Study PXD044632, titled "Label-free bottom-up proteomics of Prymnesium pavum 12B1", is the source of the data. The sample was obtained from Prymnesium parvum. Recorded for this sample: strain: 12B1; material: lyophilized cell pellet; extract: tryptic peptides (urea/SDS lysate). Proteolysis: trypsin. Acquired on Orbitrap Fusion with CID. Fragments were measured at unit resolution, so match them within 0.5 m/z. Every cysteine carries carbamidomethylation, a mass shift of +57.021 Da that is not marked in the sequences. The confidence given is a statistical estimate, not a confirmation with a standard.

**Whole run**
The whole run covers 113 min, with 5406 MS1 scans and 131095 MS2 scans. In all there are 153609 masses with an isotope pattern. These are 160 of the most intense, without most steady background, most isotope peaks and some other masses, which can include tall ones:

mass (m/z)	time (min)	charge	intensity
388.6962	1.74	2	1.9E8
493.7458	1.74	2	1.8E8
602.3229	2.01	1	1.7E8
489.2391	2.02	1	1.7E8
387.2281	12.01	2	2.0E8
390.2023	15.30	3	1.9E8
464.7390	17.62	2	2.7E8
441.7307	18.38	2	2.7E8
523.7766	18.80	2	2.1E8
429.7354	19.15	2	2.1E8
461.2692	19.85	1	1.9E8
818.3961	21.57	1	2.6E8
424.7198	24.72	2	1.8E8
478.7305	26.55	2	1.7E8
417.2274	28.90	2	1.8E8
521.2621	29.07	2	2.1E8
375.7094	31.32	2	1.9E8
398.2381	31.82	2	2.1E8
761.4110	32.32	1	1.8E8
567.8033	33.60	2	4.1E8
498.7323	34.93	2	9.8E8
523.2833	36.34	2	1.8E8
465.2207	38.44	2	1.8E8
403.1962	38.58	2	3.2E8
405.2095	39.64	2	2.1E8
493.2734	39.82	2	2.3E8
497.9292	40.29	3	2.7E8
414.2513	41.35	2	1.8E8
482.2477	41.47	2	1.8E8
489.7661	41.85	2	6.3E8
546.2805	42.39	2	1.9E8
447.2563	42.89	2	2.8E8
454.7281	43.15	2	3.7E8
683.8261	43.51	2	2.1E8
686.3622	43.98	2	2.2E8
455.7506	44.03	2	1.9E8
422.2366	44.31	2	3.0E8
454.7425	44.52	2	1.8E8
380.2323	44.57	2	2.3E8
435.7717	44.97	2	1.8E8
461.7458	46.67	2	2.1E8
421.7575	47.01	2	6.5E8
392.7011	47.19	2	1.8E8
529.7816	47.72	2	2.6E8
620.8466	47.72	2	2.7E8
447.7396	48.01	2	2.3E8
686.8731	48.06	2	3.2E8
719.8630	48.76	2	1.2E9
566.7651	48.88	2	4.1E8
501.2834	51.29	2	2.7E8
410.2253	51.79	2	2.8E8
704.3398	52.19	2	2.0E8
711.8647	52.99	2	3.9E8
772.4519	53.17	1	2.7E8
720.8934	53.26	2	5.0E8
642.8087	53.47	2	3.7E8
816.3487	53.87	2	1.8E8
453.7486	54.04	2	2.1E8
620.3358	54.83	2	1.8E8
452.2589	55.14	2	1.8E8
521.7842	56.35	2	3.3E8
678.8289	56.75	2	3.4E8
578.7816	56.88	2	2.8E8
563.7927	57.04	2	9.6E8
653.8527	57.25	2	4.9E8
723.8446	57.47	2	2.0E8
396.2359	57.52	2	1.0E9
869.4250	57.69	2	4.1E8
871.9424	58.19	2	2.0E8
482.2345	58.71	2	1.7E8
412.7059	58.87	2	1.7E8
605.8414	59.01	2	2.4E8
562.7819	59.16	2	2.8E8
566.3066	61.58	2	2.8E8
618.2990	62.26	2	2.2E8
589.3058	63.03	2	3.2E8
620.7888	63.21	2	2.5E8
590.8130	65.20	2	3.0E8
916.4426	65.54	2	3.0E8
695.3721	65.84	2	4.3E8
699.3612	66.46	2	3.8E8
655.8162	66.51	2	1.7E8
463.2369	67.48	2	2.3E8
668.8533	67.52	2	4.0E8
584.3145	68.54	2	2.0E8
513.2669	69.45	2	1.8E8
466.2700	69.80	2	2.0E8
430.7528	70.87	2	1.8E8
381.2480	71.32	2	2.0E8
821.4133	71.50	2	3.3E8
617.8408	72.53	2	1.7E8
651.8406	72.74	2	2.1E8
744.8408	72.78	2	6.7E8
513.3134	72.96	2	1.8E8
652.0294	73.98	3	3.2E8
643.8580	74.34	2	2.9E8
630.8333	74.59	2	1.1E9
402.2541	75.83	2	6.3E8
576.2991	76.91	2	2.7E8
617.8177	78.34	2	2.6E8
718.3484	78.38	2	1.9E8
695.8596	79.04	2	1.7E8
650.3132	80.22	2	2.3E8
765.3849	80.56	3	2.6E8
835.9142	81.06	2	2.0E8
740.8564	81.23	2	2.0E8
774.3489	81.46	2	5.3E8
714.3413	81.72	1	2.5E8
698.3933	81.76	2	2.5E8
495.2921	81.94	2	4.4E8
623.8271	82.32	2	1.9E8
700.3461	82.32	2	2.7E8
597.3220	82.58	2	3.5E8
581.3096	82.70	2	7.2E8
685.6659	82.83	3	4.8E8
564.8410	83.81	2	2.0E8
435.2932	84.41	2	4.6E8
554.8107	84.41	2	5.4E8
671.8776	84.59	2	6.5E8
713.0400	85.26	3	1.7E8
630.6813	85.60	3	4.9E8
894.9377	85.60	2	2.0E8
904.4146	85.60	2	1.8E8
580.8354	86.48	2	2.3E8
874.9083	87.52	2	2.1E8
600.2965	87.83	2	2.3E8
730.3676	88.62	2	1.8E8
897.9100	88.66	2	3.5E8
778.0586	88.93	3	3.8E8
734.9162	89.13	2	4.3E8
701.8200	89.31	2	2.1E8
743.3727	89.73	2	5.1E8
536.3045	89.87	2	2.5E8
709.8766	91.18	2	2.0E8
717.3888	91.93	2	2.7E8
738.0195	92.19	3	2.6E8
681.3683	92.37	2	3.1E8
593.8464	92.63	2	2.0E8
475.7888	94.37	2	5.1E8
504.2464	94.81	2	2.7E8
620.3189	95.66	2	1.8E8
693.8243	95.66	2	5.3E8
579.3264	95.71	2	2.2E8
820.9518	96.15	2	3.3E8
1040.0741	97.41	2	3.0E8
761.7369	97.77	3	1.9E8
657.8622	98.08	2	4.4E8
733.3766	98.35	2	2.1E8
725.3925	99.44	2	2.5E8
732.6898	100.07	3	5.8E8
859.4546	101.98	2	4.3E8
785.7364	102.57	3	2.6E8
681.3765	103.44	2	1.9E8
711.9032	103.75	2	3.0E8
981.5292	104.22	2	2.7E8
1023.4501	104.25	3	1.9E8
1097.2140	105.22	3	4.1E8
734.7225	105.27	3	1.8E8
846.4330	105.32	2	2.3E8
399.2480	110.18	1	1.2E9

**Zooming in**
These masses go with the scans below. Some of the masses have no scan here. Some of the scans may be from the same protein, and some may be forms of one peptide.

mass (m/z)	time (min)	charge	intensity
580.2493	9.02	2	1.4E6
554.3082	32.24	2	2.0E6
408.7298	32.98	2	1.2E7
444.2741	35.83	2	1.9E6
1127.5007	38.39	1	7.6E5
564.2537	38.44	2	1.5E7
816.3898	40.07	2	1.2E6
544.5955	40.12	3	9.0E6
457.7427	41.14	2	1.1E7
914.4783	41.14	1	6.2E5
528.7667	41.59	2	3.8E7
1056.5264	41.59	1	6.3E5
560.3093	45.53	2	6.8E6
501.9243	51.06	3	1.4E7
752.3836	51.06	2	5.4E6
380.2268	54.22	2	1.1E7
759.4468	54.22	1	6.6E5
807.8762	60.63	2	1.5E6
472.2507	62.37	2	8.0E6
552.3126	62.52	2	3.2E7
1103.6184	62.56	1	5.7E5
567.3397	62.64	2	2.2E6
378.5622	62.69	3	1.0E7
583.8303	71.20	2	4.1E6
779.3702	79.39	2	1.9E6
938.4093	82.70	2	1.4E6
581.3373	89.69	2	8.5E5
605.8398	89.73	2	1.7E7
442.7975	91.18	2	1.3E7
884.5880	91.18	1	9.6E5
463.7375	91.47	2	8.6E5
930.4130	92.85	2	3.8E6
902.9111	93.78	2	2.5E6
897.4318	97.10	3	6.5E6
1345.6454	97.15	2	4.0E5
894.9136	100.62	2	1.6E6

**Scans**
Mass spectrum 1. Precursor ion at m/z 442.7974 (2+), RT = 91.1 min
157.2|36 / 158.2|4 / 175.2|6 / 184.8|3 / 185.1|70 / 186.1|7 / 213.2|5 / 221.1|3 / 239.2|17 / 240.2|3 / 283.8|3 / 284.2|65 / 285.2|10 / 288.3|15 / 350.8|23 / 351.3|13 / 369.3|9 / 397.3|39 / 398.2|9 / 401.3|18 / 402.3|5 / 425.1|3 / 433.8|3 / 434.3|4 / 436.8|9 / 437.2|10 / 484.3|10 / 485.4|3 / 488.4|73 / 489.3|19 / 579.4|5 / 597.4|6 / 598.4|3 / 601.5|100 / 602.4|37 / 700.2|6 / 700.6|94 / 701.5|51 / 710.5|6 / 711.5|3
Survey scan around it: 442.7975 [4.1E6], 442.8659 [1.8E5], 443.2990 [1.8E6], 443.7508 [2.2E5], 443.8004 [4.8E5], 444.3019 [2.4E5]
Peaks accounted for: y1 +R 175.2, y2 +L 288.3, y3 +L 401.3, y4 +S 488.4, y5 +I 601.5, y6 +V 700.6, y6++ 350.8, b2 +AL 185.1, b3 +V 284.2, b4 +I 397.3, b5 +S 484.3, b6 +L 597.4, b7 +L 710.5, b6-H2O 579.4, a2 or y1-H2O 157.2, prec-H2O++ 433.8, b4 13C 398.2, y3 13C 402.3, b5 13C 485.4, y4 13C 489.3, b6 13C 598.4, y5 13C 602.4, y6 13C 701.5, b7 13C 711.5
Candidates:
  ALVISLLR (confidence 98%)
Source protein: Acetyl-CoA carboxylase (AB1Y20_014521, A0AB34IBJ9)

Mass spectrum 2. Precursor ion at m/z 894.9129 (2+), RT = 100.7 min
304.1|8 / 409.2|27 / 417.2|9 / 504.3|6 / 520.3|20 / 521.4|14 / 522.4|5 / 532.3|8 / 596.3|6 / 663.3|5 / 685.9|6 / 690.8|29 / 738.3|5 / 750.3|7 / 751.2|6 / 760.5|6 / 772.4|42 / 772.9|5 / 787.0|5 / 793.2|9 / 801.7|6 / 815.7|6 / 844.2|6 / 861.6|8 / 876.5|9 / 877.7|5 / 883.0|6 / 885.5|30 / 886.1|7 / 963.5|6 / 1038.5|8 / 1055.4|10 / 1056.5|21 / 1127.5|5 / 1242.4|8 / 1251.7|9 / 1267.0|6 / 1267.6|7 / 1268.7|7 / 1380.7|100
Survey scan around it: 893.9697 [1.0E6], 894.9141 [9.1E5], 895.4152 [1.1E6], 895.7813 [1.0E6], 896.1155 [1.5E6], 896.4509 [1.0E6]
Peaks accounted for: y2 +ER 304.1, y3 +I 417.2, y4 +D 532.3, y11 1380.7, y11++ 690.8, y12++ +Y 772.4, b3 +NMY 409.2, b9-NH3 1127.5, prec-H2O++ 886.1
Candidates:
  NMYPTM[Oxidation]YNLLDIER (confidence 90%)
Source protein: Acetyl-CoA carboxylase (AB1Y20_014521, A0AB34IBJ9)

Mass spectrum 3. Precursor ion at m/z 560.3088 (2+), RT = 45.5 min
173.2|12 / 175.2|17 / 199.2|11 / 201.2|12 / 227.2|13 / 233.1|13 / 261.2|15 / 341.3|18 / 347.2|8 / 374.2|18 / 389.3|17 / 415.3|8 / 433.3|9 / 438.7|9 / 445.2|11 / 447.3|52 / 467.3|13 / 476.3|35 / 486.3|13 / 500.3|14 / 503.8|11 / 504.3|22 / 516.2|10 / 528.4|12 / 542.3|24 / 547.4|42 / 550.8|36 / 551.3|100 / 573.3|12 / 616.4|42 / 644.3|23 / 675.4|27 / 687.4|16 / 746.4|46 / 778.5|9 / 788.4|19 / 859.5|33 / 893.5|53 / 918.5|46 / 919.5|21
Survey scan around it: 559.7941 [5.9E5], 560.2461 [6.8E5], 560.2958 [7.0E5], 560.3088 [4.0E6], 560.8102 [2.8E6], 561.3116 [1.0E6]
Peaks accounted for: y1 +R 175.2, y3 +TL 389.3, y4 +S 476.3, y5 +A 547.4, y6 +Q 675.4, y7 +A 746.4, y8 +M[Oxidation] 893.5, y8++ 447.3, y9++ +L 503.8, b2 +LL 227.2, b3 +M[Oxidation] 374.2, b4 +A 445.2, b5 +Q 573.3, b6 +A 644.3, a2 199.2, prec-H2O++ 551.3
Candidates:
  LLM[Oxidation]AQASTLR (confidence 99%)
Source protein: Acetyl-CoA carboxylase (AB1Y20_014521, A0AB34IBJ9)

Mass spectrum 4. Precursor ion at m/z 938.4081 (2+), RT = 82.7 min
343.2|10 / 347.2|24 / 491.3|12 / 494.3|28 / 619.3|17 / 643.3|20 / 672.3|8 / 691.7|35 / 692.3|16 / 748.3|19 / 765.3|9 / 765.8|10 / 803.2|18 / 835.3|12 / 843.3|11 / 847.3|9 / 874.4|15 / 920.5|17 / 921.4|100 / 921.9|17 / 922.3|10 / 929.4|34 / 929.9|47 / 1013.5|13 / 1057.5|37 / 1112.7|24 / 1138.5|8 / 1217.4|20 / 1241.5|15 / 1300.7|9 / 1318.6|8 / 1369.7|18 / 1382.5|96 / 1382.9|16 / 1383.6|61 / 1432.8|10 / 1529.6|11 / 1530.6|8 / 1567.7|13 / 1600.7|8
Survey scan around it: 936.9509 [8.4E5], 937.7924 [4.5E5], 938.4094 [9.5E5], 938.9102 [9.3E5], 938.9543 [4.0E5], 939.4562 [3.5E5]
Peaks accounted for: y3 +PAR 343.2, y6 +AEE 672.3, y7 +Y 835.3, y10 +STD 1138.5, y11++ +M[Oxidation] 643.3, y12 +P 1382.5, y12++ 691.7, y13 +F 1529.6, y13++ 765.8, y14 +A 1600.7, y15++ +F 874.4, b3 +QFA 347.2, b4 +F 494.3, a9 1013.5, prec-H2O++ 929.4, y13 13C 1530.6
Candidates:
  QFAFPM[Oxidation]STDYAEEPAR (confidence 99%)
Source protein: Acetyl-CoA carboxylase (AB1Y20_014521, A0AB34IBJ9)

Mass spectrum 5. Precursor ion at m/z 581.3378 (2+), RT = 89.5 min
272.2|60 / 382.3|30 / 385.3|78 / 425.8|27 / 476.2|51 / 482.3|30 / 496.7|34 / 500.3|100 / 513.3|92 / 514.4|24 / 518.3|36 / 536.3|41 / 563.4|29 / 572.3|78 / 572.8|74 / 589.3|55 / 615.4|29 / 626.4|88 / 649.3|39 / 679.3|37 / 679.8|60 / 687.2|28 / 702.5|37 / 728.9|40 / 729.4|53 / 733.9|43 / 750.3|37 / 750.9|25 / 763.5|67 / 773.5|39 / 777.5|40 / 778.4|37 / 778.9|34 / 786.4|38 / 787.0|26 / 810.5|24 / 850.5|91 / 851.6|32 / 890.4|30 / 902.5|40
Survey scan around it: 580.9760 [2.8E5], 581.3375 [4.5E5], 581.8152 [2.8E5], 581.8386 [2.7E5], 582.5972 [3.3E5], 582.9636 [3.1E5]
Peaks accounted for: y2 +PR 272.2, y3 +L 385.3, y4 +Q 513.3, y5 +L 626.4, y6 +H 763.5, y6++ 382.3, y7 +S 850.5, y7++ 425.8, y8++ +L 482.3, b5 536.3, b6 +L 649.3, b7 +Q 777.5, b5-H2O or y9++ 518.3, prec-H2O++ 572.3, y4 13C 514.4, y7 13C 851.6
Candidates:
  [Formyl]-VALSHLQLPR (confidence 85%)
Source protein: Acetyl-CoA carboxylase (AB1Y20_014521, A0AB34IBJ9)

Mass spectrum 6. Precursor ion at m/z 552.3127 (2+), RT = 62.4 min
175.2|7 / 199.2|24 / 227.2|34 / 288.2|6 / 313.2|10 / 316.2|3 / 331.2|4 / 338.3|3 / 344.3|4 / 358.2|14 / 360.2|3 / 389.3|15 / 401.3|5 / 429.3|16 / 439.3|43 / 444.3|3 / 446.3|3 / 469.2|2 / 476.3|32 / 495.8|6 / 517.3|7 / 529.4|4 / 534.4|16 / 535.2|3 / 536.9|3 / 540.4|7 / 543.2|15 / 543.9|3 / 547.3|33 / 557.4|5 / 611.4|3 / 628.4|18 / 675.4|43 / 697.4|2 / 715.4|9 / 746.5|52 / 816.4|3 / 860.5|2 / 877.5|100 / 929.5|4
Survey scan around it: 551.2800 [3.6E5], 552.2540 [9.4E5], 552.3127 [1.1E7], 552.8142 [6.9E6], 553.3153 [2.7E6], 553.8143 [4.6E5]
Relative to scan 3, this peptide measures about 15.99 Da lighter. The peaks in common include scan 3's b2, y1, y3, y4, y5, y6 and y7. Moved by the same mass: scan 3's b3 to 358.2, b4 to 429.3, b5 to 557.4, b6 to 628.4, y8 to 877.5.
Peaks accounted for: y1 +R 175.2, y2 +L 288.2, y3 +T 389.3, y4 +S 476.3, y5 +A 547.3, y6 +Q 675.4, y6++ 338.3, y7 +A 746.5, y8 +M 877.5, y8++ 439.3, y9++ +L 495.8, b2 +LL 227.2, b3 +M 358.2, b4 +A 429.3, b5 +Q 557.4, b6 +A 628.4, b7 +S 715.4, b8 +T 816.4, b9 +L 929.5, y8-NH3 860.5, b5-NH3 540.4, b6-NH3 611.4, b7-H2O 697.4, a2 199.2, a4 401.3, prec-H2O++ 543.2
Candidates:
  LLMAQASTLR (confidence 99%)
Source protein: Acetyl-CoA carboxylase (AB1Y20_014521, A0AB34IBJ9)

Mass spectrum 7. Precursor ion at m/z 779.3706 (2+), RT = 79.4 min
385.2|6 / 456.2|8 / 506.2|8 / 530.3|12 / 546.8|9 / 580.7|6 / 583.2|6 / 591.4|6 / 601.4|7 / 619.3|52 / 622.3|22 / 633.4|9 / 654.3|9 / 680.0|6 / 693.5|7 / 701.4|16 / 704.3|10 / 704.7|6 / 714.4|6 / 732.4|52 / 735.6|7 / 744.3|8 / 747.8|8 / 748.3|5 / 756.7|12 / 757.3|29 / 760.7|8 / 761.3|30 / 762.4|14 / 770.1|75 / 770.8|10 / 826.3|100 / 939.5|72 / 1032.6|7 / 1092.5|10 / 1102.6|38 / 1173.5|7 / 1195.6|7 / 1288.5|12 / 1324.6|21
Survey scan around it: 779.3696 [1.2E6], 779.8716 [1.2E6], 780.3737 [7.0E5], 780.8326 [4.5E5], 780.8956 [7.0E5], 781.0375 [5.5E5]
Peaks accounted for: y5 654.3, y7 +N[Deamidated]G 826.3, y8 +I 939.5, y9 +Y 1102.6, y10 +A 1173.5, y11 +D 1288.5, y12++ +I 701.4, b4 385.2, b5 +A 456.2, b6 +Y 619.3, b7 +I 732.4, b10 +N[Deamidated]GQ 1032.6, b11 +Y 1195.6, b12 +E 1324.6, b6-H2O 601.4, b7-H2O 714.4, a6 591.4, prec-H2O++ 770.1
Candidates:
  GVIDAYIN[Deamidated]GQYESK (confidence 95%)
Source protein: Acetyl-CoA carboxylase (AB1Y20_014521, A0AB34IBJ9)

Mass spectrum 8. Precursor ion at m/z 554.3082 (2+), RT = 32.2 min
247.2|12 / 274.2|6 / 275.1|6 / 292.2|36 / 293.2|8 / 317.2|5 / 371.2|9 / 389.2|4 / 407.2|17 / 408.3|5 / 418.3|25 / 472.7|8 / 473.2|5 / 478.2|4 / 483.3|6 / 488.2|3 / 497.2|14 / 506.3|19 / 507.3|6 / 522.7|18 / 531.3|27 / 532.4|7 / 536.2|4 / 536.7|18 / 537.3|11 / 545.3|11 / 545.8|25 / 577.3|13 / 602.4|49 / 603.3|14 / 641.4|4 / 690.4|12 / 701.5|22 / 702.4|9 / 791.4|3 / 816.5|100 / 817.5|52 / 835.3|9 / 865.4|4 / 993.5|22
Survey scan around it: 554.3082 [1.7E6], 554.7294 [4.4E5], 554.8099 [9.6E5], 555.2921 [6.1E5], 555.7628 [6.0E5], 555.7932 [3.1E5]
Peaks accounted for: y3 +AAR 317.2, y4 +T 418.3, y5 +L 531.3, y6 +A 602.4, y7 +V 701.5, y8 +D 816.5, y9++ +K 472.7, b2 +YK 292.2, b3 +D 407.2, b4 +V 506.3, b5 +A 577.3, b6 +L 690.4, b7 +T 791.4, b2-H2O 274.2, b3-H2O 389.2, b4-H2O 488.2, a4 478.2, prec-H2O++ 545.3, b3 13C 408.3, b4 13C 507.3, y5 13C 532.4, y6 13C 603.3, y7 13C 702.4, y8 13C 817.5
Candidates:
  YKDVALTAAR (confidence 99%)
Source protein: Acetyl-CoA carboxylase (AB1Y20_014521, A0AB34IBJ9)

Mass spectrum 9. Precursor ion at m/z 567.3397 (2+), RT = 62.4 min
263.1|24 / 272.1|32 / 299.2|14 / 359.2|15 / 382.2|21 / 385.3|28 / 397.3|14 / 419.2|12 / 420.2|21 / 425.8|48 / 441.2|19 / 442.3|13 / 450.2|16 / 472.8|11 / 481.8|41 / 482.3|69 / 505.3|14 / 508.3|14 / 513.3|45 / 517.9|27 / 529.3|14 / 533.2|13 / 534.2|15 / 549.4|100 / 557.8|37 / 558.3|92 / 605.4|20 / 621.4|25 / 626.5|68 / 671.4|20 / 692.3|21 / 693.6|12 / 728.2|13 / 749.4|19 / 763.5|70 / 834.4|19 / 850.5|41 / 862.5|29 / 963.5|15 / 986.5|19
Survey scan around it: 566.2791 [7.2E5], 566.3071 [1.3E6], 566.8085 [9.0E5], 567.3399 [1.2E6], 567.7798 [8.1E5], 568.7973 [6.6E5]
Against scan 5, the neutral mass is about 28.00 Da lighter. Shared peaks include scan 5's y3, y4, y5, y6, y6++, y7, y7++ and y8++. Moved by the same mass: scan 5's b5 to 508.3, b6 to 621.4, b7 to 749.4.
Peaks accounted for: y2 +PR 272.1, y3 +L 385.3, y4 +Q 513.3, y5 +L 626.5, y6 +H 763.5, y6++ 382.2, y7 +S 850.5, y7++ 425.8, y8 +L 963.5, y8++ 482.3, y9++ +A 517.9, b5 508.3, b6 +L 621.4, b7 +Q 749.4, b8 +L 862.5, prec-H2O++ 558.3
Candidates:
  VALSHLQLPR (confidence 99%)
Source protein: Acetyl-CoA carboxylase (AB1Y20_014521, A0AB34IBJ9)

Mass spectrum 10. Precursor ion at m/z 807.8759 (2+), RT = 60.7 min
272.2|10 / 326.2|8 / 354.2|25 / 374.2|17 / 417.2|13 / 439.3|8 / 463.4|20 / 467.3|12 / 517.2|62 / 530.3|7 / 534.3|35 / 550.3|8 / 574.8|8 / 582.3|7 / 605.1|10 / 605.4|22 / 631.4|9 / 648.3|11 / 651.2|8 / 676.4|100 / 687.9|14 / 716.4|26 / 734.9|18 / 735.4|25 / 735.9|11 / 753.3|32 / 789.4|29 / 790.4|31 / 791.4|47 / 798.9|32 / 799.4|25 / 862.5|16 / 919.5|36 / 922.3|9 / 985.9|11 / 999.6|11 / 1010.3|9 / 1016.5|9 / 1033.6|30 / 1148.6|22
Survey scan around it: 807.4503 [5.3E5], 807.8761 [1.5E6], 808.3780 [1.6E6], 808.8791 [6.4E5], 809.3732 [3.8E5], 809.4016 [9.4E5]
Peaks accounted for: y3 +CKR 463.4, y4 +A 534.3, y5 +A 605.4, y6 +A 676.4, y7 +D 791.4, y8 +A 862.5, y9 +G 919.5, y10 +N 1033.6, y10++ 517.2, y11 +D 1148.6, y11++ 574.8, y12++ +L 631.4, y13++ +L 687.9, b3 +[Gln->pyro-Glu]-QEL 354.2, b4 +L 467.3, b5 +D 582.3, b7 +NG 753.3, b10 +ADA 1010.3, y10-NH3 1016.5, b7-H2O 735.4, a3 326.2, a4 439.3, prec-H2O++ 798.9
Candidates:
  [Gln->pyro-Glu]-QELLDNGADAAACKR (confidence 99%)
Source protein: Acetyl-CoA carboxylase (AB1Y20_014521, A0AB34IBJ9)

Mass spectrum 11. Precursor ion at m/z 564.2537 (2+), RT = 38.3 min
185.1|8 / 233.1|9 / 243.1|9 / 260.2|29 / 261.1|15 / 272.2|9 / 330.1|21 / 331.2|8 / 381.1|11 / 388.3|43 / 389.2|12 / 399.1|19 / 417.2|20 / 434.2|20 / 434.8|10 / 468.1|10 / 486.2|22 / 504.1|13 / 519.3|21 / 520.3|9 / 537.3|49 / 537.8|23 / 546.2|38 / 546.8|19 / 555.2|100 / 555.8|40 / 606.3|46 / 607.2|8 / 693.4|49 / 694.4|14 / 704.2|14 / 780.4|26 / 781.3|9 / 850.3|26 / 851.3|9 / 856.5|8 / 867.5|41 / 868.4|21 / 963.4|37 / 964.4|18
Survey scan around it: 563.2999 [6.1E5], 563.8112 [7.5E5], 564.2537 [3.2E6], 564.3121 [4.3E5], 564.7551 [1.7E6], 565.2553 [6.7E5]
Peaks accounted for: y2 +IK 260.2, y4 +GA 388.3, y5 +M 519.3, y6 +S 606.3, y7 +S 693.4, y8 +S 780.4, y9 +S 867.5, y9++ 434.2, b2 +EM 261.1, b2-H2O 243.1, b3-H2O 330.1, b4-H2O 417.2, b5-H2O 504.1, b9-H2O 850.3, b10-H2O 963.4, a2 233.1, prec-H2O++ 555.2, y4 13C 389.2, y5 13C 520.3, y6 13C 607.2, y7 13C 694.4, y8 13C 781.3, b9-H2O 13C 851.3, b10-H2O 13C 964.4
Candidates:
  EMSSSSMGAIK (confidence 99%)
Source protein: Acetyl-CoA carboxylase (AB1Y20_014521, A0AB34IBJ9)

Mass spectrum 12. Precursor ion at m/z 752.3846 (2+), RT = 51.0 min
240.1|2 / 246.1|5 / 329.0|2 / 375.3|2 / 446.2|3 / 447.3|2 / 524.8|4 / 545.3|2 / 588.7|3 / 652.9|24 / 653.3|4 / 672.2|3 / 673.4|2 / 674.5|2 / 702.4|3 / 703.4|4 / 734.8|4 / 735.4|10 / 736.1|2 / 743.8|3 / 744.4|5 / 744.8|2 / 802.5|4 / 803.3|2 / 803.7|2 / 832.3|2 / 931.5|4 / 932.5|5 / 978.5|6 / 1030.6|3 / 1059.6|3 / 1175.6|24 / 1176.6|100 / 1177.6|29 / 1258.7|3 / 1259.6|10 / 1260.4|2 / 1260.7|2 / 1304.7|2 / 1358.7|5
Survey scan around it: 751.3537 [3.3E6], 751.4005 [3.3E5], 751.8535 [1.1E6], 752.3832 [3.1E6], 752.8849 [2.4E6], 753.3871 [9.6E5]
Peaks accounted for: y2 +VK 246.1, y3 +E 375.3, y4 +A 446.2, y6 +QV 673.4, y7 +E 802.5, y10 +PFE 1175.6, b6 702.4, b11 1258.7, a9 1030.6
Candidates:
  AEKPFEEQVAEVK (confidence 95%)
Source protein: Acetyl-CoA carboxylase (AB1Y20_014521, A0AB34IBJ9)

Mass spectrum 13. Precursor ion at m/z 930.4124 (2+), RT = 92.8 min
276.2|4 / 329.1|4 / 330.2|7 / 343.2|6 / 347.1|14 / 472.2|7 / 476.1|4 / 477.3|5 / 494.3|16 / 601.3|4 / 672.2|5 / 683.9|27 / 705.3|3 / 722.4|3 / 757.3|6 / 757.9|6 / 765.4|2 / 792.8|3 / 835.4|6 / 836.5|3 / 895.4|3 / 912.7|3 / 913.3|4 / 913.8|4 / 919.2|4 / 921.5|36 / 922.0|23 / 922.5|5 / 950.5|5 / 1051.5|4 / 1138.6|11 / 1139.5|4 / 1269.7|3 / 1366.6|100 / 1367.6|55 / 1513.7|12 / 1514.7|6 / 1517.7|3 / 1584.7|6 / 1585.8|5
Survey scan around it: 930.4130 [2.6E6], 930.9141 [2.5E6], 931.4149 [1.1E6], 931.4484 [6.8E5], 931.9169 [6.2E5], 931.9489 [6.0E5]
Against scan 4, this peptide measures about 15.99 Da lighter. Shared peaks include that scan's b3, b4, y3, y6, y7 and y10. Moved by the same mass, divided by the ion's charge: that scan's y12 to 1366.6, y12++ to 683.9, y13 to 1513.7, y13++ to 757.3, y14 to 1584.7.
Peaks accounted for: y3 +PAR 343.2, y4 +E 472.2, y5 +E 601.3, y6 +A 672.2, y7 +Y 835.4, y8 +D 950.5, y9 +T 1051.5, y10 +S 1138.6, y11 +M 1269.7, y12 +P 1366.6, y12++ 683.9, y13 +F 1513.7, y13++ 757.3, y14 +A 1584.7, y14++ 792.8, b2 +QF 276.2, b3 +A 347.1, b4 +F 494.3, b6 +PM 722.4, b13 1517.7, b3-H2O 329.1, b3-NH3 330.2, b4-NH3 477.3, b6-NH3 705.3, prec-H2O++ 921.5, y7 13C 836.5, y10 13C 1139.5, y12 13C 1367.6, y13 13C 1514.7, y14 13C 1585.8
Candidates:
  QFAFPMSTDYAEEPAR (confidence 99%)
Source protein: Acetyl-CoA carboxylase (AB1Y20_014521, A0AB34IBJ9)

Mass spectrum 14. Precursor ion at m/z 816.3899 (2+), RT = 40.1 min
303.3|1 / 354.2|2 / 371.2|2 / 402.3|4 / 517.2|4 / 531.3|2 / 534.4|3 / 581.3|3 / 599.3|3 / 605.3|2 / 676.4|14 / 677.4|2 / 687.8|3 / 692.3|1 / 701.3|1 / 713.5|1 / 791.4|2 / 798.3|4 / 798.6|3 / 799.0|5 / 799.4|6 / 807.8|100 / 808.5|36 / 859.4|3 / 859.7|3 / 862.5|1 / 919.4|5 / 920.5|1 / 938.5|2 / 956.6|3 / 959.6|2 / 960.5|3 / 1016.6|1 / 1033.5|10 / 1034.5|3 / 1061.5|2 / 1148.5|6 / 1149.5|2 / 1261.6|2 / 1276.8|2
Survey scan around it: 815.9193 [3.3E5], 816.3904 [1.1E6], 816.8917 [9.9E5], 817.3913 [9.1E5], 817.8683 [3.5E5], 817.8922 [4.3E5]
Relative to scan 10, this peptide measures about 17.03 Da heavier. Recurring here: scan 10's y4, y5, y6, y7, y9, y10, y11 and y13++. Shifted by that mass: scan 10's b3 to 371.2, b5 to 599.3.
Peaks accounted for: y2 +KR 303.3, y4 +AC 534.4, y5 +A 605.3, y6 +A 676.4, y7 +D 791.4, y9 +GA 919.4, y10 +N 1033.5, y11 +D 1148.5, y13++ +LL 687.8, b3 +QEL 371.2, b5 +LD 599.3, b9 956.6, b3-NH3 354.2, b5-H2O 581.3, prec-H2O++ 807.8, y6 13C 677.4, y9 13C 920.5, y10 13C 1034.5, y11 13C 1149.5
Candidates:
  QELLDNGADAAACKR (confidence 99%)
Source protein: Acetyl-CoA carboxylase (AB1Y20_014521, A0AB34IBJ9)

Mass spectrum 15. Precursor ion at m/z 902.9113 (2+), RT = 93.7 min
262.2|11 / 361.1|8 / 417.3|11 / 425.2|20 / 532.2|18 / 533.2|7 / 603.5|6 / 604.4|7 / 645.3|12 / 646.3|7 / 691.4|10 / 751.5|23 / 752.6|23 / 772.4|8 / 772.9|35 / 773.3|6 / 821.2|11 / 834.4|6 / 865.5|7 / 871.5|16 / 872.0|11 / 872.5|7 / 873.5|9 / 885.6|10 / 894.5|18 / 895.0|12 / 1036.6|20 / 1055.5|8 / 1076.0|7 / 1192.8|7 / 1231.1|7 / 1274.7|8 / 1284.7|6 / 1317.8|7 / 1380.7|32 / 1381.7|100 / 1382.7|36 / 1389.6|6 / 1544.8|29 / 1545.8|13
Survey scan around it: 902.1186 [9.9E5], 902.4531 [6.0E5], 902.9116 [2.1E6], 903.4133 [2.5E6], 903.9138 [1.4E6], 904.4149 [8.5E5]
Against scan 2, the neutral mass is about 16.00 Da heavier. Shared peaks include that scan's y3, y4, y11 and y12++. Moved by the same mass: that scan's b3 to 425.2.
Peaks accounted for: y3 +IER 417.3, y4 +D 532.2, y5 +L 645.3, y11 1380.7, y12++ +Y 772.4, b2 +NM[Oxidation] 262.2, b3 +Y 425.2, y4 13C 533.2
Candidates:
  NM[Oxidation]YPTM[Oxidation]YNLLDIER (confidence 90%)
Source protein: Acetyl-CoA carboxylase (AB1Y20_014521, A0AB34IBJ9)

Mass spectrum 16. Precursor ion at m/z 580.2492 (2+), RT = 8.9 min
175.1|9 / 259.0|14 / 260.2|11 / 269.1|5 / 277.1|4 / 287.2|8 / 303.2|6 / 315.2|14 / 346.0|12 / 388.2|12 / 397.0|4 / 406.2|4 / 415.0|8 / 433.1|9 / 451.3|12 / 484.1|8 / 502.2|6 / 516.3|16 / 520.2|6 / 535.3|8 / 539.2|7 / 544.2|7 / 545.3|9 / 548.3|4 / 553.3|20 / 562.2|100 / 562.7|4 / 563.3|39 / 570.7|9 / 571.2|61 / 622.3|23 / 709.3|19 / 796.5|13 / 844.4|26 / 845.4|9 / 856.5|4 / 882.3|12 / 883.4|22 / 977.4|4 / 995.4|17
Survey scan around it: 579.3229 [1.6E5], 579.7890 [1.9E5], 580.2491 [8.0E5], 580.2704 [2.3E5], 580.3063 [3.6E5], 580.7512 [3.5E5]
Peaks accounted for: y2 +IK 260.2, y4 +GA 388.2, y5 +M[Oxidation] 535.3, y6 +S 622.3, y7 +S 709.3, y8 +S 796.5, y9 +S 883.4, b2 +EM[Oxidation] 277.1, b4 +SS 451.3, b2-H2O 259.0, b3-H2O 346.0, b4-H2O 433.1, b5-H2O 520.2, b9-H2O 882.3, b10-H2O 995.4, prec-H2O++ 571.2
Candidates:
  EM[Oxidation]SSSSM[Oxidation]GAIK (confidence 99%)
Source protein: Acetyl-CoA carboxylase (AB1Y20_014521, A0AB34IBJ9)

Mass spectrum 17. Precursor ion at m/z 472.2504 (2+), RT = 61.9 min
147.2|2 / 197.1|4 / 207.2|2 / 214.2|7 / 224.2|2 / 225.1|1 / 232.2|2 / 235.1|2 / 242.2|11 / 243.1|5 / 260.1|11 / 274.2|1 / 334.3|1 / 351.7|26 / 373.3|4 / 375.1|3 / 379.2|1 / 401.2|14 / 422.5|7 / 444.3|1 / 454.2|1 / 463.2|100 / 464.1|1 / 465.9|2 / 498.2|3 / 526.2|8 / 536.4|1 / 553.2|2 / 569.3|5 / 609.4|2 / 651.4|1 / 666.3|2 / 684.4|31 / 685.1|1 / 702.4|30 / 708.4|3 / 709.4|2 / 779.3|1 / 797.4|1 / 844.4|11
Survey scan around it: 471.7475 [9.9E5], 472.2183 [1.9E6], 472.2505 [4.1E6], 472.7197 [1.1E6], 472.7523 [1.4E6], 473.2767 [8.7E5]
Peaks accounted for: y3 +PER 401.2, y6 +PGF 702.4, y6++ 351.7, b2 +QL 242.2, y6-H2O 684.4, b2-H2O 224.2, b5-NH3 526.2, a2 214.2, prec-H2O++ 463.2
Candidates:
  QLPGFPER (confidence 90%)
Source protein: Acetyl-CoA carboxylase (AB1Y20_014521, A0AB34IBJ9)

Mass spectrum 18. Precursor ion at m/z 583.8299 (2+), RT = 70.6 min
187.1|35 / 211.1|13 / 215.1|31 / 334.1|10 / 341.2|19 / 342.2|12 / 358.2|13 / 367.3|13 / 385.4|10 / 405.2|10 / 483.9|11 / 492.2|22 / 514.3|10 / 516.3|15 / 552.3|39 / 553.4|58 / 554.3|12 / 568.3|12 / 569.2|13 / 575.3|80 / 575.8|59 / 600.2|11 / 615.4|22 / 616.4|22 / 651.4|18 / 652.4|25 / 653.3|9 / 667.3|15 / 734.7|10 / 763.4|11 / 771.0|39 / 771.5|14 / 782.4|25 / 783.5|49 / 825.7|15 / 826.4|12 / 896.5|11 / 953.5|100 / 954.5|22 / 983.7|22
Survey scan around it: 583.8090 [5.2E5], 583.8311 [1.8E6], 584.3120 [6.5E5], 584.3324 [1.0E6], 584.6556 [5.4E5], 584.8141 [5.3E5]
Peaks accounted for: y3 +PPK 341.2, y5 +PN 552.3, y6 +V 651.4, y7 +M 782.4, b4 385.4, b5 +M 516.3, b6 +V 615.4, b4-H2O 367.3, prec-H2O++ 575.3, prec-NH3++ 575.8
Candidates:
  LASLMVPNPPK (confidence 99%)
Source protein: Acetyl-CoA carboxylase (AB1Y20_014521, A0AB34IBJ9)

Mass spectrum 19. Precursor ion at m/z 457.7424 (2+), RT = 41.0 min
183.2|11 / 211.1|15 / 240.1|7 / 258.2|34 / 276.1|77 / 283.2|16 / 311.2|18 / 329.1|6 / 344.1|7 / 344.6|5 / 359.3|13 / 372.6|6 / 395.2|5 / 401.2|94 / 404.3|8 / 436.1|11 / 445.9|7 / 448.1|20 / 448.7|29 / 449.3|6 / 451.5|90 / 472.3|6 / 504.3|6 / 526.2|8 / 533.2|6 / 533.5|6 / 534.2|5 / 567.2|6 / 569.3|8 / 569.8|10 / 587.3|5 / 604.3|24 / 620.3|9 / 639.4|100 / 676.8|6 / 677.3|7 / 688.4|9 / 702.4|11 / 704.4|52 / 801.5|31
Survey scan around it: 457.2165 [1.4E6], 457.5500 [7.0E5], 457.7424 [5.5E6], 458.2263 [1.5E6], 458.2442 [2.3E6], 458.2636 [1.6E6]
Peaks accounted for: y2 +EK 276.1, y4 +LD 504.3, y6 +AE 704.4, y7 +P 801.5, y7++ 401.2, b2 +LP 211.1, b6 639.4, y2-H2O 258.2, a2 183.2, prec-H2O++ 448.7
Candidates:
  LPAELDEK (confidence 95%)
Source protein: Acetyl-CoA carboxylase (AB1Y20_014521, A0AB34IBJ9)

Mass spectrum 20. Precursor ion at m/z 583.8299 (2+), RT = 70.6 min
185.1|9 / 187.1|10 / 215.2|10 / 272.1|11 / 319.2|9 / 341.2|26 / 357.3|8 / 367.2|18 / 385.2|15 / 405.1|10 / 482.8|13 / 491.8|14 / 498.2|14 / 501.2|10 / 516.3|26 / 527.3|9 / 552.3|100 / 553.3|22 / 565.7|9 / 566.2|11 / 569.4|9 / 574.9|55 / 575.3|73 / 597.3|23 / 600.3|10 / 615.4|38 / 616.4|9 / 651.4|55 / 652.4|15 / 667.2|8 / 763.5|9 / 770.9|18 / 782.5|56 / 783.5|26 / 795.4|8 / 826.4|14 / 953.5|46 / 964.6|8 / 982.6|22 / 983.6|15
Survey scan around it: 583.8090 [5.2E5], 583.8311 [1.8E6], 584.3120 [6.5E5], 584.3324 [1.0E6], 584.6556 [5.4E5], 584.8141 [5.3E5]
Same precursor as scan 18 and at about the same time. Shared peaks include that scan's b4, b5, b6, y3, y5, y6 and y7.
Peaks accounted for: y3 +PPK 341.2, y5 +PN 552.3, y6 +V 651.4, y7 +M 782.5, y9 +SL 982.6, y9++ 491.8, y10++ +A 527.3, b2 +LA 185.1, b3 +S 272.1, b4 +L 385.2, b5 +M 516.3, b6 +V 615.4, b8 +PN 826.4, y9-H2O 964.6, b4-H2O 367.2, b5-H2O 498.2, b6-H2O 597.3, a4 357.3, prec-H2O++ 574.9, y5 13C 553.3, b6 13C 616.4, y6 13C 652.4, y7 13C 783.5, y9 13C 983.6
Candidates:
  LASLMVPNPPK (confidence 99%)
Source protein: Acetyl-CoA carboxylase (AB1Y20_014521, A0AB34IBJ9)

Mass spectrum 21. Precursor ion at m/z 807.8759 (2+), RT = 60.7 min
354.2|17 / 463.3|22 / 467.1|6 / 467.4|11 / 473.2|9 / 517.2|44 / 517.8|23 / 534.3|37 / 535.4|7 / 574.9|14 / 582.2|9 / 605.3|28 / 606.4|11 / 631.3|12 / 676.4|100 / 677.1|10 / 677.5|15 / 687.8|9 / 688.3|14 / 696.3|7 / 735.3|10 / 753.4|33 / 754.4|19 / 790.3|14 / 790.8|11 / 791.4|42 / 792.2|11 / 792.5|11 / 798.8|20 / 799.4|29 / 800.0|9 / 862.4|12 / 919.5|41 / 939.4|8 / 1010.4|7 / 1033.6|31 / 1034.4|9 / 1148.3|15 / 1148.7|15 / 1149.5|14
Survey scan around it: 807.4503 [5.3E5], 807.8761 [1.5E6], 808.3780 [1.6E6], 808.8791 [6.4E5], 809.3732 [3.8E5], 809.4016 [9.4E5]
The same precursor as scan 10 and at about the same time. Shared peaks include scan 10's y8, y9, y10, y10++, y11, y11++, y12++ and y13++.
Peaks accounted for: y3 +CKR 463.3, y4 +A 534.3, y5 +A 605.3, y6 +A 676.4, y7 +D 791.4, y8 +A 862.4, y9 +G 919.5, y10 +N 1033.6, y10++ 517.2, y11 +D 1148.7, y11++ 574.9, y12++ +L 631.3, y13++ +L 688.3, b3 +[Gln->pyro-Glu]-QEL 354.2, b4 +L 467.1, b5 +D 582.2, b6 +N 696.3, b7 +G 753.4, b9 +AD 939.4, b10 +A 1010.4, b7-H2O 735.3, prec-H2O++ 798.8, y4 13C 535.4, y5 13C 606.4, b7 13C 754.4, y10 13C 1034.4, y11 13C 1149.5
Candidates:
  [Gln->pyro-Glu]-QELLDNGADAAACKR (confidence 99%)
Source protein: Acetyl-CoA carboxylase (AB1Y20_014521, A0AB34IBJ9)

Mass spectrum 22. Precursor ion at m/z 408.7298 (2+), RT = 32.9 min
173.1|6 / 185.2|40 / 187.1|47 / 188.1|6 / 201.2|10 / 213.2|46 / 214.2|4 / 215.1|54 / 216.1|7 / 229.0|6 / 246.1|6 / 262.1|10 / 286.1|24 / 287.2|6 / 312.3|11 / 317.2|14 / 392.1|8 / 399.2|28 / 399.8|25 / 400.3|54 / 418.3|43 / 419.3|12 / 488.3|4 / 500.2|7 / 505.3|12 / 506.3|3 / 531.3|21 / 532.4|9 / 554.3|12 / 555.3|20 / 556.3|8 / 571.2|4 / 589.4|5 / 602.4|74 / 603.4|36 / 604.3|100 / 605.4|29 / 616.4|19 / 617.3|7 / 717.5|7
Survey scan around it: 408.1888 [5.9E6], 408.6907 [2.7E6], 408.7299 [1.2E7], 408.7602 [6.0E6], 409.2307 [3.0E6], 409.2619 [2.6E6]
Compared with scan 8, this peptide measures about 291.16 Da lighter. Shared peaks include scan 8's y3, y4, y5 and y6. Shifted by that mass: scan 8's b4 to 215.1 (b2 here), b5 to 286.1 (b3 here), b6 to 399.2 (b4 here), b7 to 500.2 (b5 here).
Peaks accounted for: y2 +AR 246.1, y3 +A 317.2, y4 +T 418.3, y5 +L 531.3, y6 +A 602.4, b2 +DV 215.1, b3 +A 286.1, b4 +L 399.2, b5 +T 500.2, b6 +A 571.2, a2 187.1, prec-H2O++ 399.8, y4 13C 419.3, y5 13C 532.4, y6 13C 603.4
Candidates:
  DVALTAAR (confidence 99%)
Source protein: Acetyl-CoA carboxylase (AB1Y20_014521, A0AB34IBJ9)

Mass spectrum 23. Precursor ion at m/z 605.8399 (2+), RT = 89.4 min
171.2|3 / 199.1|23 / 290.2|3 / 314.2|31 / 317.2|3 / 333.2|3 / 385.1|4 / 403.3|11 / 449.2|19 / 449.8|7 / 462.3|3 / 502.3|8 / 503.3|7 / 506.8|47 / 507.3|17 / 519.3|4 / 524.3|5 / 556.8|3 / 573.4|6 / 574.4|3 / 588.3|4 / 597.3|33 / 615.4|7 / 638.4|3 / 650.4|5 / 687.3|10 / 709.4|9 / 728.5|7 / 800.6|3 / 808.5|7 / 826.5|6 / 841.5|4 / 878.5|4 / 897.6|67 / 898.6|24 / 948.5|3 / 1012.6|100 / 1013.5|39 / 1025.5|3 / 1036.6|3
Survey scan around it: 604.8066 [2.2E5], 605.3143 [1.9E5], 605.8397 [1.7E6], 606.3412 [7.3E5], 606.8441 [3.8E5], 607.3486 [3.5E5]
Peaks accounted for: y2 +DR 290.2, y3 +L 403.3, y4 +V 502.3, y5 +A 573.4, y6 +N 687.3, y7 +I 800.6, y8 +P 897.6, y8++ 449.2, y9 +D 1012.6, y9++ 506.8, b2 +VV 199.1, b3 +D 314.2, b5 +PI 524.3, b6 +N 638.4, b7 +A 709.4, b8 +V 808.5, b10 +LD 1036.6, a2 171.2, y5 13C 574.4, y8 13C 898.6, y9 13C 1013.5
Candidates:
  VVDPINAVLDR (confidence 99%)
Source protein: Acetyl-CoA carboxylase (AB1Y20_014521, A0AB34IBJ9)

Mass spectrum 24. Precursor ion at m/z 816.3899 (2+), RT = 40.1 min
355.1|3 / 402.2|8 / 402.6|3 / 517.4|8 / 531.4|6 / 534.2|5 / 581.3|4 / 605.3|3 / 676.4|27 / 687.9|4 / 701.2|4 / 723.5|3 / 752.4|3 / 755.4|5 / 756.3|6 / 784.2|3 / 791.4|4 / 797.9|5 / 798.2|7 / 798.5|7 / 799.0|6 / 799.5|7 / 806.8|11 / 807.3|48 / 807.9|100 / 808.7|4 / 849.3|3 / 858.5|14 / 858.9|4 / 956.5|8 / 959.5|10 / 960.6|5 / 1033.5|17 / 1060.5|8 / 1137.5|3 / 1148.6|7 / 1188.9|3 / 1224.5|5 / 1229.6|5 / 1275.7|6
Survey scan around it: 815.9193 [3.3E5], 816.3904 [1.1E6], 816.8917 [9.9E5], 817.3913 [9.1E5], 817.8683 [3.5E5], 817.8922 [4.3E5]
Same precursor as scan 14 and at about the same time. The peaks in common include that scan's b9, y4, y5, y6, y7, y10, y11 and y13++.
Peaks accounted for: y4 534.2, y5 +A 605.3, y6 +A 676.4, y7 +D 791.4, y10 +NGA 1033.5, y11 +D 1148.6, y13++ +LL 687.9, b9 956.5, b5-H2O 581.3, prec-H2O++ 807.9
Candidates:
  QELLDNGADAAACKR (confidence 99%)
Source protein: Acetyl-CoA carboxylase (AB1Y20_014521, A0AB34IBJ9)

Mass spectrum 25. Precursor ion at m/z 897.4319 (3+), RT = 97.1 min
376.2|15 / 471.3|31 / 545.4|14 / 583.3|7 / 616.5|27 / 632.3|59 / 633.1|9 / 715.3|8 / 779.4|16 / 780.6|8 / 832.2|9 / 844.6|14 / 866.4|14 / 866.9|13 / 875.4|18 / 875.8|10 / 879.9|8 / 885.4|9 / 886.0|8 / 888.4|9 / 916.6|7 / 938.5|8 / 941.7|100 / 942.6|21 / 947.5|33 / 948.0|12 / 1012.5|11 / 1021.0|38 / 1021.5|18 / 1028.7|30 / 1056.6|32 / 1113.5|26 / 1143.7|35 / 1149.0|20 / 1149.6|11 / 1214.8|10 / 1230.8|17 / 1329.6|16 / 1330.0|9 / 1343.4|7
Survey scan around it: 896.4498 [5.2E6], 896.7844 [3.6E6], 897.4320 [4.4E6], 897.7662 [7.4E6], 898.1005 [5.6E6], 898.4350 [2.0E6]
Peaks accounted for: y5 545.4, y6 +A 616.5, y7 +V 715.3, y8 +E 844.6, y9 +P 941.7, y9++ 471.3, y10 +S 1028.7, y11 +D 1143.7, y13 +GE 1329.6, y18++ 947.5, y19++ +F 1021.0, y20++ +A 1056.6, y21++ +N 1113.5, y22++ +A 1149.0, y23++ +Y 1230.8, b15++ 832.2, b16++ +S 875.4, y18-H2O++ 938.5, b3-H2O 376.2, b16-H2O++ 866.4, y18+++ or b6-H2O 632.3, b7-H2O or y15++ 779.4, y9 13C 942.6
Candidates:
  ETYANAFAQHVEGEDSPEVASLVVK (confidence 99%)
Source protein: Acetyl-CoA carboxylase (AB1Y20_014521, A0AB34IBJ9)

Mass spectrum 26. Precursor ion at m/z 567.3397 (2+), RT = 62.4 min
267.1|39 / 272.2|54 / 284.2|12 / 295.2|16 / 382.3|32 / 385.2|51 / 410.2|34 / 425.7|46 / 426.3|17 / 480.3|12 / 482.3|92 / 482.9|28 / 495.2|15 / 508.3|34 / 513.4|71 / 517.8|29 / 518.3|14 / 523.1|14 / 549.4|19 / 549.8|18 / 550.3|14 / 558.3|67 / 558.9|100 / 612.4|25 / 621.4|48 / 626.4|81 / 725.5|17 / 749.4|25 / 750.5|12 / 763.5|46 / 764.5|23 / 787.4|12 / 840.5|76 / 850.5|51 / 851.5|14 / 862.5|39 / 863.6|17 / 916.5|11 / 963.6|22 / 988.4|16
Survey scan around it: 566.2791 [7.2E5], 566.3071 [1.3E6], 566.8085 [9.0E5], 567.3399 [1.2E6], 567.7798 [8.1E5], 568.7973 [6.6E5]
The same precursor as scan 9 and at about the same time. Shared peaks include scan 9's y5, y6, y6++, y7, y7++, y8, y8++ and y9++.
Peaks accounted for: y2 +PR 272.2, y3 +L 385.2, y4 +Q 513.4, y5 +L 626.4, y6 +H 763.5, y6++ 382.3, y7 +S 850.5, y7++ 425.7, y8 +L 963.6, y8++ 482.3, y9++ +A 517.8, b3 +VAL 284.2, b5 +SH 508.3, b6 +L 621.4, b7 +Q 749.4, b8 +L 862.5, y4-H2O 495.2, a5 or b9++ 480.3, prec-H2O++ 558.3, b7 13C 750.5, y6 13C 764.5, y7 13C 851.5, b8 13C 863.6
Candidates:
  VALSHLQLPR (confidence 99%)
Source protein: Acetyl-CoA carboxylase (AB1Y20_014521, A0AB34IBJ9)

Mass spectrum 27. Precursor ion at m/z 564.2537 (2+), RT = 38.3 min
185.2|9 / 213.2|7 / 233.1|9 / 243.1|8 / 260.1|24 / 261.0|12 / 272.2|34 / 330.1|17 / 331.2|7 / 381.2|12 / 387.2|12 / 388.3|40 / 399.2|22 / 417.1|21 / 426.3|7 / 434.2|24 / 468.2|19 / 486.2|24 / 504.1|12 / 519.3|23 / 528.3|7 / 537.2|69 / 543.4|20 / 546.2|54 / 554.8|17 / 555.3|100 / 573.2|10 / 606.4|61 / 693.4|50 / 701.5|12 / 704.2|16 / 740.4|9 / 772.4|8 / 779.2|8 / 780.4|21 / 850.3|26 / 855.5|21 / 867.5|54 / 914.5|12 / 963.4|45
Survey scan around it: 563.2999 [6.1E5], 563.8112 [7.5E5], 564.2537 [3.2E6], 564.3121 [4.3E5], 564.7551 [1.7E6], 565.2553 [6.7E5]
The same precursor as scan 11 and at about the same time. The peaks in common include scan 11's y4, y5, y6, y7, y8, y9 and y9++.
Peaks accounted for: y3 +AIK 331.2, y4 +G 388.3, y5 +M 519.3, y6 +S 606.4, y7 +S 693.4, y8 +S 780.4, y9 +S 867.5, y9++ 434.2, b7 740.4, b2-H2O 243.1, b3-H2O 330.1, b4-H2O 417.1, b5-H2O 504.1, b8-H2O 779.2, b9-H2O 850.3, b10-H2O 963.4, a2 233.1, y2 or y5++ 260.1, prec-H2O++ 555.3
Candidates:
  EMSSSSMGAIK (confidence 99%)
Source protein: Acetyl-CoA carboxylase (AB1Y20_014521, A0AB34IBJ9)

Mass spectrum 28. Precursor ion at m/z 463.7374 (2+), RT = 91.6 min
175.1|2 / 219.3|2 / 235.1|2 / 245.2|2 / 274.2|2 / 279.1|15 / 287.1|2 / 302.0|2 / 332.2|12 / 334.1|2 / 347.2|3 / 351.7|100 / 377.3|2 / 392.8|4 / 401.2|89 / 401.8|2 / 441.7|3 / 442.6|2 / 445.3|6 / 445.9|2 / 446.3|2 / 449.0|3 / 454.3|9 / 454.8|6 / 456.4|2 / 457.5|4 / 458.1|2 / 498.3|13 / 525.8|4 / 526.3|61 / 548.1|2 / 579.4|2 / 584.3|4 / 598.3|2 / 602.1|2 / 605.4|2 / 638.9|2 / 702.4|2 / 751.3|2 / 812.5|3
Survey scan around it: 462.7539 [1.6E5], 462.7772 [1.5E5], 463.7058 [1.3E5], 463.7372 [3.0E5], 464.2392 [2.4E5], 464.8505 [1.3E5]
Peaks accounted for: y1 +R 175.1, y3 +PE 401.2, y6++ +PGF 351.7, b5 526.3, a5 498.3, prec-H2O++ 454.3
Candidates:
  [Gln->pyro-Glu]-QLPGFPER (confidence 98%)
Source protein: Acetyl-CoA carboxylase (AB1Y20_014521, A0AB34IBJ9)

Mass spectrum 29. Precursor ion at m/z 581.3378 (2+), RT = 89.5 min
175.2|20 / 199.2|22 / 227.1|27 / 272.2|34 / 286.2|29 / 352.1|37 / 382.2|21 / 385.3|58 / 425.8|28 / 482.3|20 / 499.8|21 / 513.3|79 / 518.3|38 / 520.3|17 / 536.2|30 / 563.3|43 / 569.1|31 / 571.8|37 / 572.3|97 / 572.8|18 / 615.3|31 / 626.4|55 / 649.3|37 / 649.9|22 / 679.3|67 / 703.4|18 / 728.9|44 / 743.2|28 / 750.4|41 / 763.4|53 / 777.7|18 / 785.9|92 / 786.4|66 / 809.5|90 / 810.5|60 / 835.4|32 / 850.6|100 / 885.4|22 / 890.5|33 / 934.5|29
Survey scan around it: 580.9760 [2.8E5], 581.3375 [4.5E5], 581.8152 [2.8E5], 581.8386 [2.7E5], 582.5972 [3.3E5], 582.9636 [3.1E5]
The same precursor as scan 5 and at about the same time. The peaks in common include that scan's y2, y3, y4, y5, y6, y7, y7++ and y8++.
Peaks accounted for: y1 +R 175.2, y2 +P 272.2, y3 +L 385.3, y4 +Q 513.3, y5 +L 626.4, y6 +H 763.4, y7 +S 850.6, y7++ 425.8, y8++ +L 482.3, b2 +[Formyl]-VA 199.2, b5 +LSH 536.2, b6 +L 649.3, b8 +QL 890.5, y6++ or b4-NH3 382.2, b5-H2O or y9++ 518.3, prec-H2O++ 572.3
Candidates:
  [Formyl]-VALSHLQLPR (confidence 85%)
Source protein: Acetyl-CoA carboxylase (AB1Y20_014521, A0AB34IBJ9)

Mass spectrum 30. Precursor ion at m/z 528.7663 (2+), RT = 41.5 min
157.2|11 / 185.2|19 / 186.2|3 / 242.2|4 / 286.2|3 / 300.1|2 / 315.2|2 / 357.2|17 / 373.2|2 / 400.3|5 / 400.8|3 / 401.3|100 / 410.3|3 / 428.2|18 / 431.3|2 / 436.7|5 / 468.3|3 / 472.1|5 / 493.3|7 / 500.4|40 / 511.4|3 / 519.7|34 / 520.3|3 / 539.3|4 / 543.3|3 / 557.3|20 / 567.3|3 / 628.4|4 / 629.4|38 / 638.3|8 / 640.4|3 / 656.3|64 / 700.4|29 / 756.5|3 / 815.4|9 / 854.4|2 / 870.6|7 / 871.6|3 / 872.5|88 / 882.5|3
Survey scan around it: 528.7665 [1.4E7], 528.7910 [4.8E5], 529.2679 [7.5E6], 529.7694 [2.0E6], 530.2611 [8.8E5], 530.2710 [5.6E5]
Peaks accounted for: y3 +PER 401.3, y4 +V 500.4, y5 +E 629.4, y5++ 315.2, y6 +A 700.4, y7 +D 815.4, y8 +G 872.5, y8++ 436.7, y9++ +L 493.3, b2 +AL 185.2, b3 +G 242.2, b4 +D 357.2, b5 +A 428.2, b6 +E 557.3, b7 +V 656.3, b9 +PE 882.5, y2-H2O 286.2, b5-H2O 410.3, b6-H2O 539.3, b7-H2O 638.3, a2 157.2, a5 400.3, a7 628.4, prec-H2O++ 519.7
Candidates:
  ALGDAEVPER (confidence 99%)
Source protein: Acetyl-CoA carboxylase (AB1Y20_014521, A0AB34IBJ9)

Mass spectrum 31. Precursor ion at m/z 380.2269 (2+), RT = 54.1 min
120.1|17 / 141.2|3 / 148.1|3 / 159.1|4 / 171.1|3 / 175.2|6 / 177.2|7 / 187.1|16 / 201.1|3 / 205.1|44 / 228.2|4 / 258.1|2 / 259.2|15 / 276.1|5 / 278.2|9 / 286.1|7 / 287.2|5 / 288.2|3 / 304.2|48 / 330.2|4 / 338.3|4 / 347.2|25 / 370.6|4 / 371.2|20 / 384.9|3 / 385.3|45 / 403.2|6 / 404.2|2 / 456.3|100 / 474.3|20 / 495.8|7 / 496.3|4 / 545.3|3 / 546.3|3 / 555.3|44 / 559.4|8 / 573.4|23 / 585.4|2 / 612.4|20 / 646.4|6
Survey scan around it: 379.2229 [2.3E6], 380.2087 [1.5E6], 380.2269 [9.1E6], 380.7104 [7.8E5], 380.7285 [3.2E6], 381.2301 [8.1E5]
Peaks accounted for: y1 +R 175.2, y2 +L 288.2, y3 +P 385.3, y4 +A 456.3, y5 +V 555.3, y5++ 278.2, y6 +G 612.4, b2 +FG 205.1, b3 +V 304.2, b6 +APL 585.4, b2-H2O 187.1, b3-H2O 286.1, a2 177.2, a4 347.2, prec-H2O++ 371.2
Candidates:
  FGVAPLR (confidence 99%)
Source protein: Acetyl-CoA carboxylase (AB1Y20_014521, A0AB34IBJ9)

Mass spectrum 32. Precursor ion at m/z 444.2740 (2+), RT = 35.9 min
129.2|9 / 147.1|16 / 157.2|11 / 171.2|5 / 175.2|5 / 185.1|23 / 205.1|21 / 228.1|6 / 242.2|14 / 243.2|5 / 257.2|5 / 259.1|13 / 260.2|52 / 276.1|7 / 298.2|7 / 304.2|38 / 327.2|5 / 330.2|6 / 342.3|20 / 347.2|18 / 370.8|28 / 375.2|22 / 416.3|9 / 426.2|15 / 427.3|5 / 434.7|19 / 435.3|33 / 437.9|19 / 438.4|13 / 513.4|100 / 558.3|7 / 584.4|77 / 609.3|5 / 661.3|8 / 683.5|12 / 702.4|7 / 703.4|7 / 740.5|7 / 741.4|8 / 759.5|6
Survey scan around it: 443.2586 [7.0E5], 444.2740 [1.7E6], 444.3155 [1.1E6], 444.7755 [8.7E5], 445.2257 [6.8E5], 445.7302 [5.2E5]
Relative to scan 31, this peptide measures about 128.09 Da heavier. Recurring here: scan 31's b2 and b3. Shifted by that mass, divided by the ion's charge: that scan's y2 to 416.3 (y3 here), y3 to 513.4 (y4 here), y4 to 584.4 (y5 here), y5 to 683.5 (y6 here), y5++ to 342.3 (y6++ here).
Peaks accounted for: y1 +K 147.1, y3 +LR 416.3, y4 +P 513.4, y4++ 257.2, y5 +A 584.4, y6 +V 683.5, y6++ 342.3, y7 +G 740.5, y7++ 370.8, b2 +FG 205.1, b3 +V 304.2, b4 +A 375.2, b7 +PLR 741.4, y1-H2O 129.2, a3 276.1, a4 347.2, prec-H2O++ 435.3
Candidates:
  FGVAPLRK (confidence 99%)
Source protein: Acetyl-CoA carboxylase (AB1Y20_014521, A0AB34IBJ9)

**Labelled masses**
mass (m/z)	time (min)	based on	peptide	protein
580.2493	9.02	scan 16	EM[Oxidation]SSSSM[Oxidation]GAIK	Acetyl-CoA carboxylase (A0AB34IBJ9)
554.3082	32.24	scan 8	YKDVALTAAR	Acetyl-CoA carboxylase (A0AB34IBJ9)
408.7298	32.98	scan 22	DVALTAAR	Acetyl-CoA carboxylase (A0AB34IBJ9)
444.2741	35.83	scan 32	FGVAPLRK	Acetyl-CoA carboxylase (A0AB34IBJ9)
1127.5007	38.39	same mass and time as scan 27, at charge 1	EMSSSSMGAIK	Acetyl-CoA carboxylase (A0AB34IBJ9)
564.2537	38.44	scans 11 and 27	EMSSSSMGAIK	Acetyl-CoA carboxylase (A0AB34IBJ9)
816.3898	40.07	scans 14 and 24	QELLDNGADAAACKR	Acetyl-CoA carboxylase (A0AB34IBJ9)
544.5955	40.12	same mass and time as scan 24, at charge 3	QELLDNGADAAACKR	Acetyl-CoA carboxylase (A0AB34IBJ9)
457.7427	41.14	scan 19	LPAELDEK	Acetyl-CoA carboxylase (A0AB34IBJ9)
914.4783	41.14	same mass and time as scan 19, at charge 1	LPAELDEK	Acetyl-CoA carboxylase (A0AB34IBJ9)
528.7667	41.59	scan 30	ALGDAEVPER	Acetyl-CoA carboxylase (A0AB34IBJ9)
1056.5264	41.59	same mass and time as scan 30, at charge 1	ALGDAEVPER	Acetyl-CoA carboxylase (A0AB34IBJ9)
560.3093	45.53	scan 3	LLM[Oxidation]AQASTLR	Acetyl-CoA carboxylase (A0AB34IBJ9)
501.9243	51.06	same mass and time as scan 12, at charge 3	AEKPFEEQVAEVK	Acetyl-CoA carboxylase (A0AB34IBJ9)
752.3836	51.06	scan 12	AEKPFEEQVAEVK	Acetyl-CoA carboxylase (A0AB34IBJ9)
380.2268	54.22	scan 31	FGVAPLR	Acetyl-CoA carboxylase (A0AB34IBJ9)
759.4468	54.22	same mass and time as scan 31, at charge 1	FGVAPLR	Acetyl-CoA carboxylase (A0AB34IBJ9)
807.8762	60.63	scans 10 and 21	[Gln->pyro-Glu]-QELLDNGADAAACKR	Acetyl-CoA carboxylase (A0AB34IBJ9)
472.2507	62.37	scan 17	QLPGFPER	Acetyl-CoA carboxylase (A0AB34IBJ9)
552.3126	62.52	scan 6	LLMAQASTLR	Acetyl-CoA carboxylase (A0AB34IBJ9)
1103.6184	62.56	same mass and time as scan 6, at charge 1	LLMAQASTLR	Acetyl-CoA carboxylase (A0AB34IBJ9)
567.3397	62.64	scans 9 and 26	VALSHLQLPR	Acetyl-CoA carboxylase (A0AB34IBJ9)
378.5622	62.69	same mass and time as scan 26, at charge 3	VALSHLQLPR	Acetyl-CoA carboxylase (A0AB34IBJ9)
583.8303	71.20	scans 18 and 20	LASLMVPNPPK	Acetyl-CoA carboxylase (A0AB34IBJ9)
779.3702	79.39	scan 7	GVIDAYIN[Deamidated]GQYESK	Acetyl-CoA carboxylase (A0AB34IBJ9)
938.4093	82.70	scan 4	QFAFPM[Oxidation]STDYAEEPAR	Acetyl-CoA carboxylase (A0AB34IBJ9)
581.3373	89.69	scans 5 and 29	[Formyl]-VALSHLQLPR	Acetyl-CoA carboxylase (A0AB34IBJ9)
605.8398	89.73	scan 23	VVDPINAVLDR	Acetyl-CoA carboxylase (A0AB34IBJ9)
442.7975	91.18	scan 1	ALVISLLR	Acetyl-CoA carboxylase (A0AB34IBJ9)
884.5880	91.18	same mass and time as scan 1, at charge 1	ALVISLLR	Acetyl-CoA carboxylase (A0AB34IBJ9)
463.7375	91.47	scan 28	[Gln->pyro-Glu]-QLPGFPER	Acetyl-CoA carboxylase (A0AB34IBJ9)
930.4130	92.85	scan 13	QFAFPMSTDYAEEPAR	Acetyl-CoA carboxylase (A0AB34IBJ9)
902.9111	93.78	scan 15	NM[Oxidation]YPTM[Oxidation]YNLLDIER	Acetyl-CoA carboxylase (A0AB34IBJ9)
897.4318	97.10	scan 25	ETYANAFAQHVEGEDSPEVASLVVK	Acetyl-CoA carboxylase (A0AB34IBJ9)
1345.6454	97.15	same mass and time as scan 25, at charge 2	ETYANAFAQHVEGEDSPEVASLVVK	Acetyl-CoA carboxylase (A0AB34IBJ9)
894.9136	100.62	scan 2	NMYPTM[Oxidation]YNLLDIER	Acetyl-CoA carboxylase (A0AB34IBJ9)

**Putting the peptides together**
- Scans 1, 2, 3, 4, 5, 6, 7, 8, 9, 10, 11, 12, 13, 14, 15, 16, 17, 18, 19, 20, 21, 22, 23, 24, 25, 26, 27, 28, 29, 30, 31 and 32: 19 peptides of Acetyl-CoA carboxylase (AB1Y20_014521, A0AB34IBJ9). These scans cover residues 870-877, 880-904, 907-920, 927-937, 991-1000, 1003-1026, 1045-1054, 1060-1087, 1123-1133, 1145-1154, 1214-1223, 1229-1239, 1243-1258 and 1260-1273 of its 2184 residues.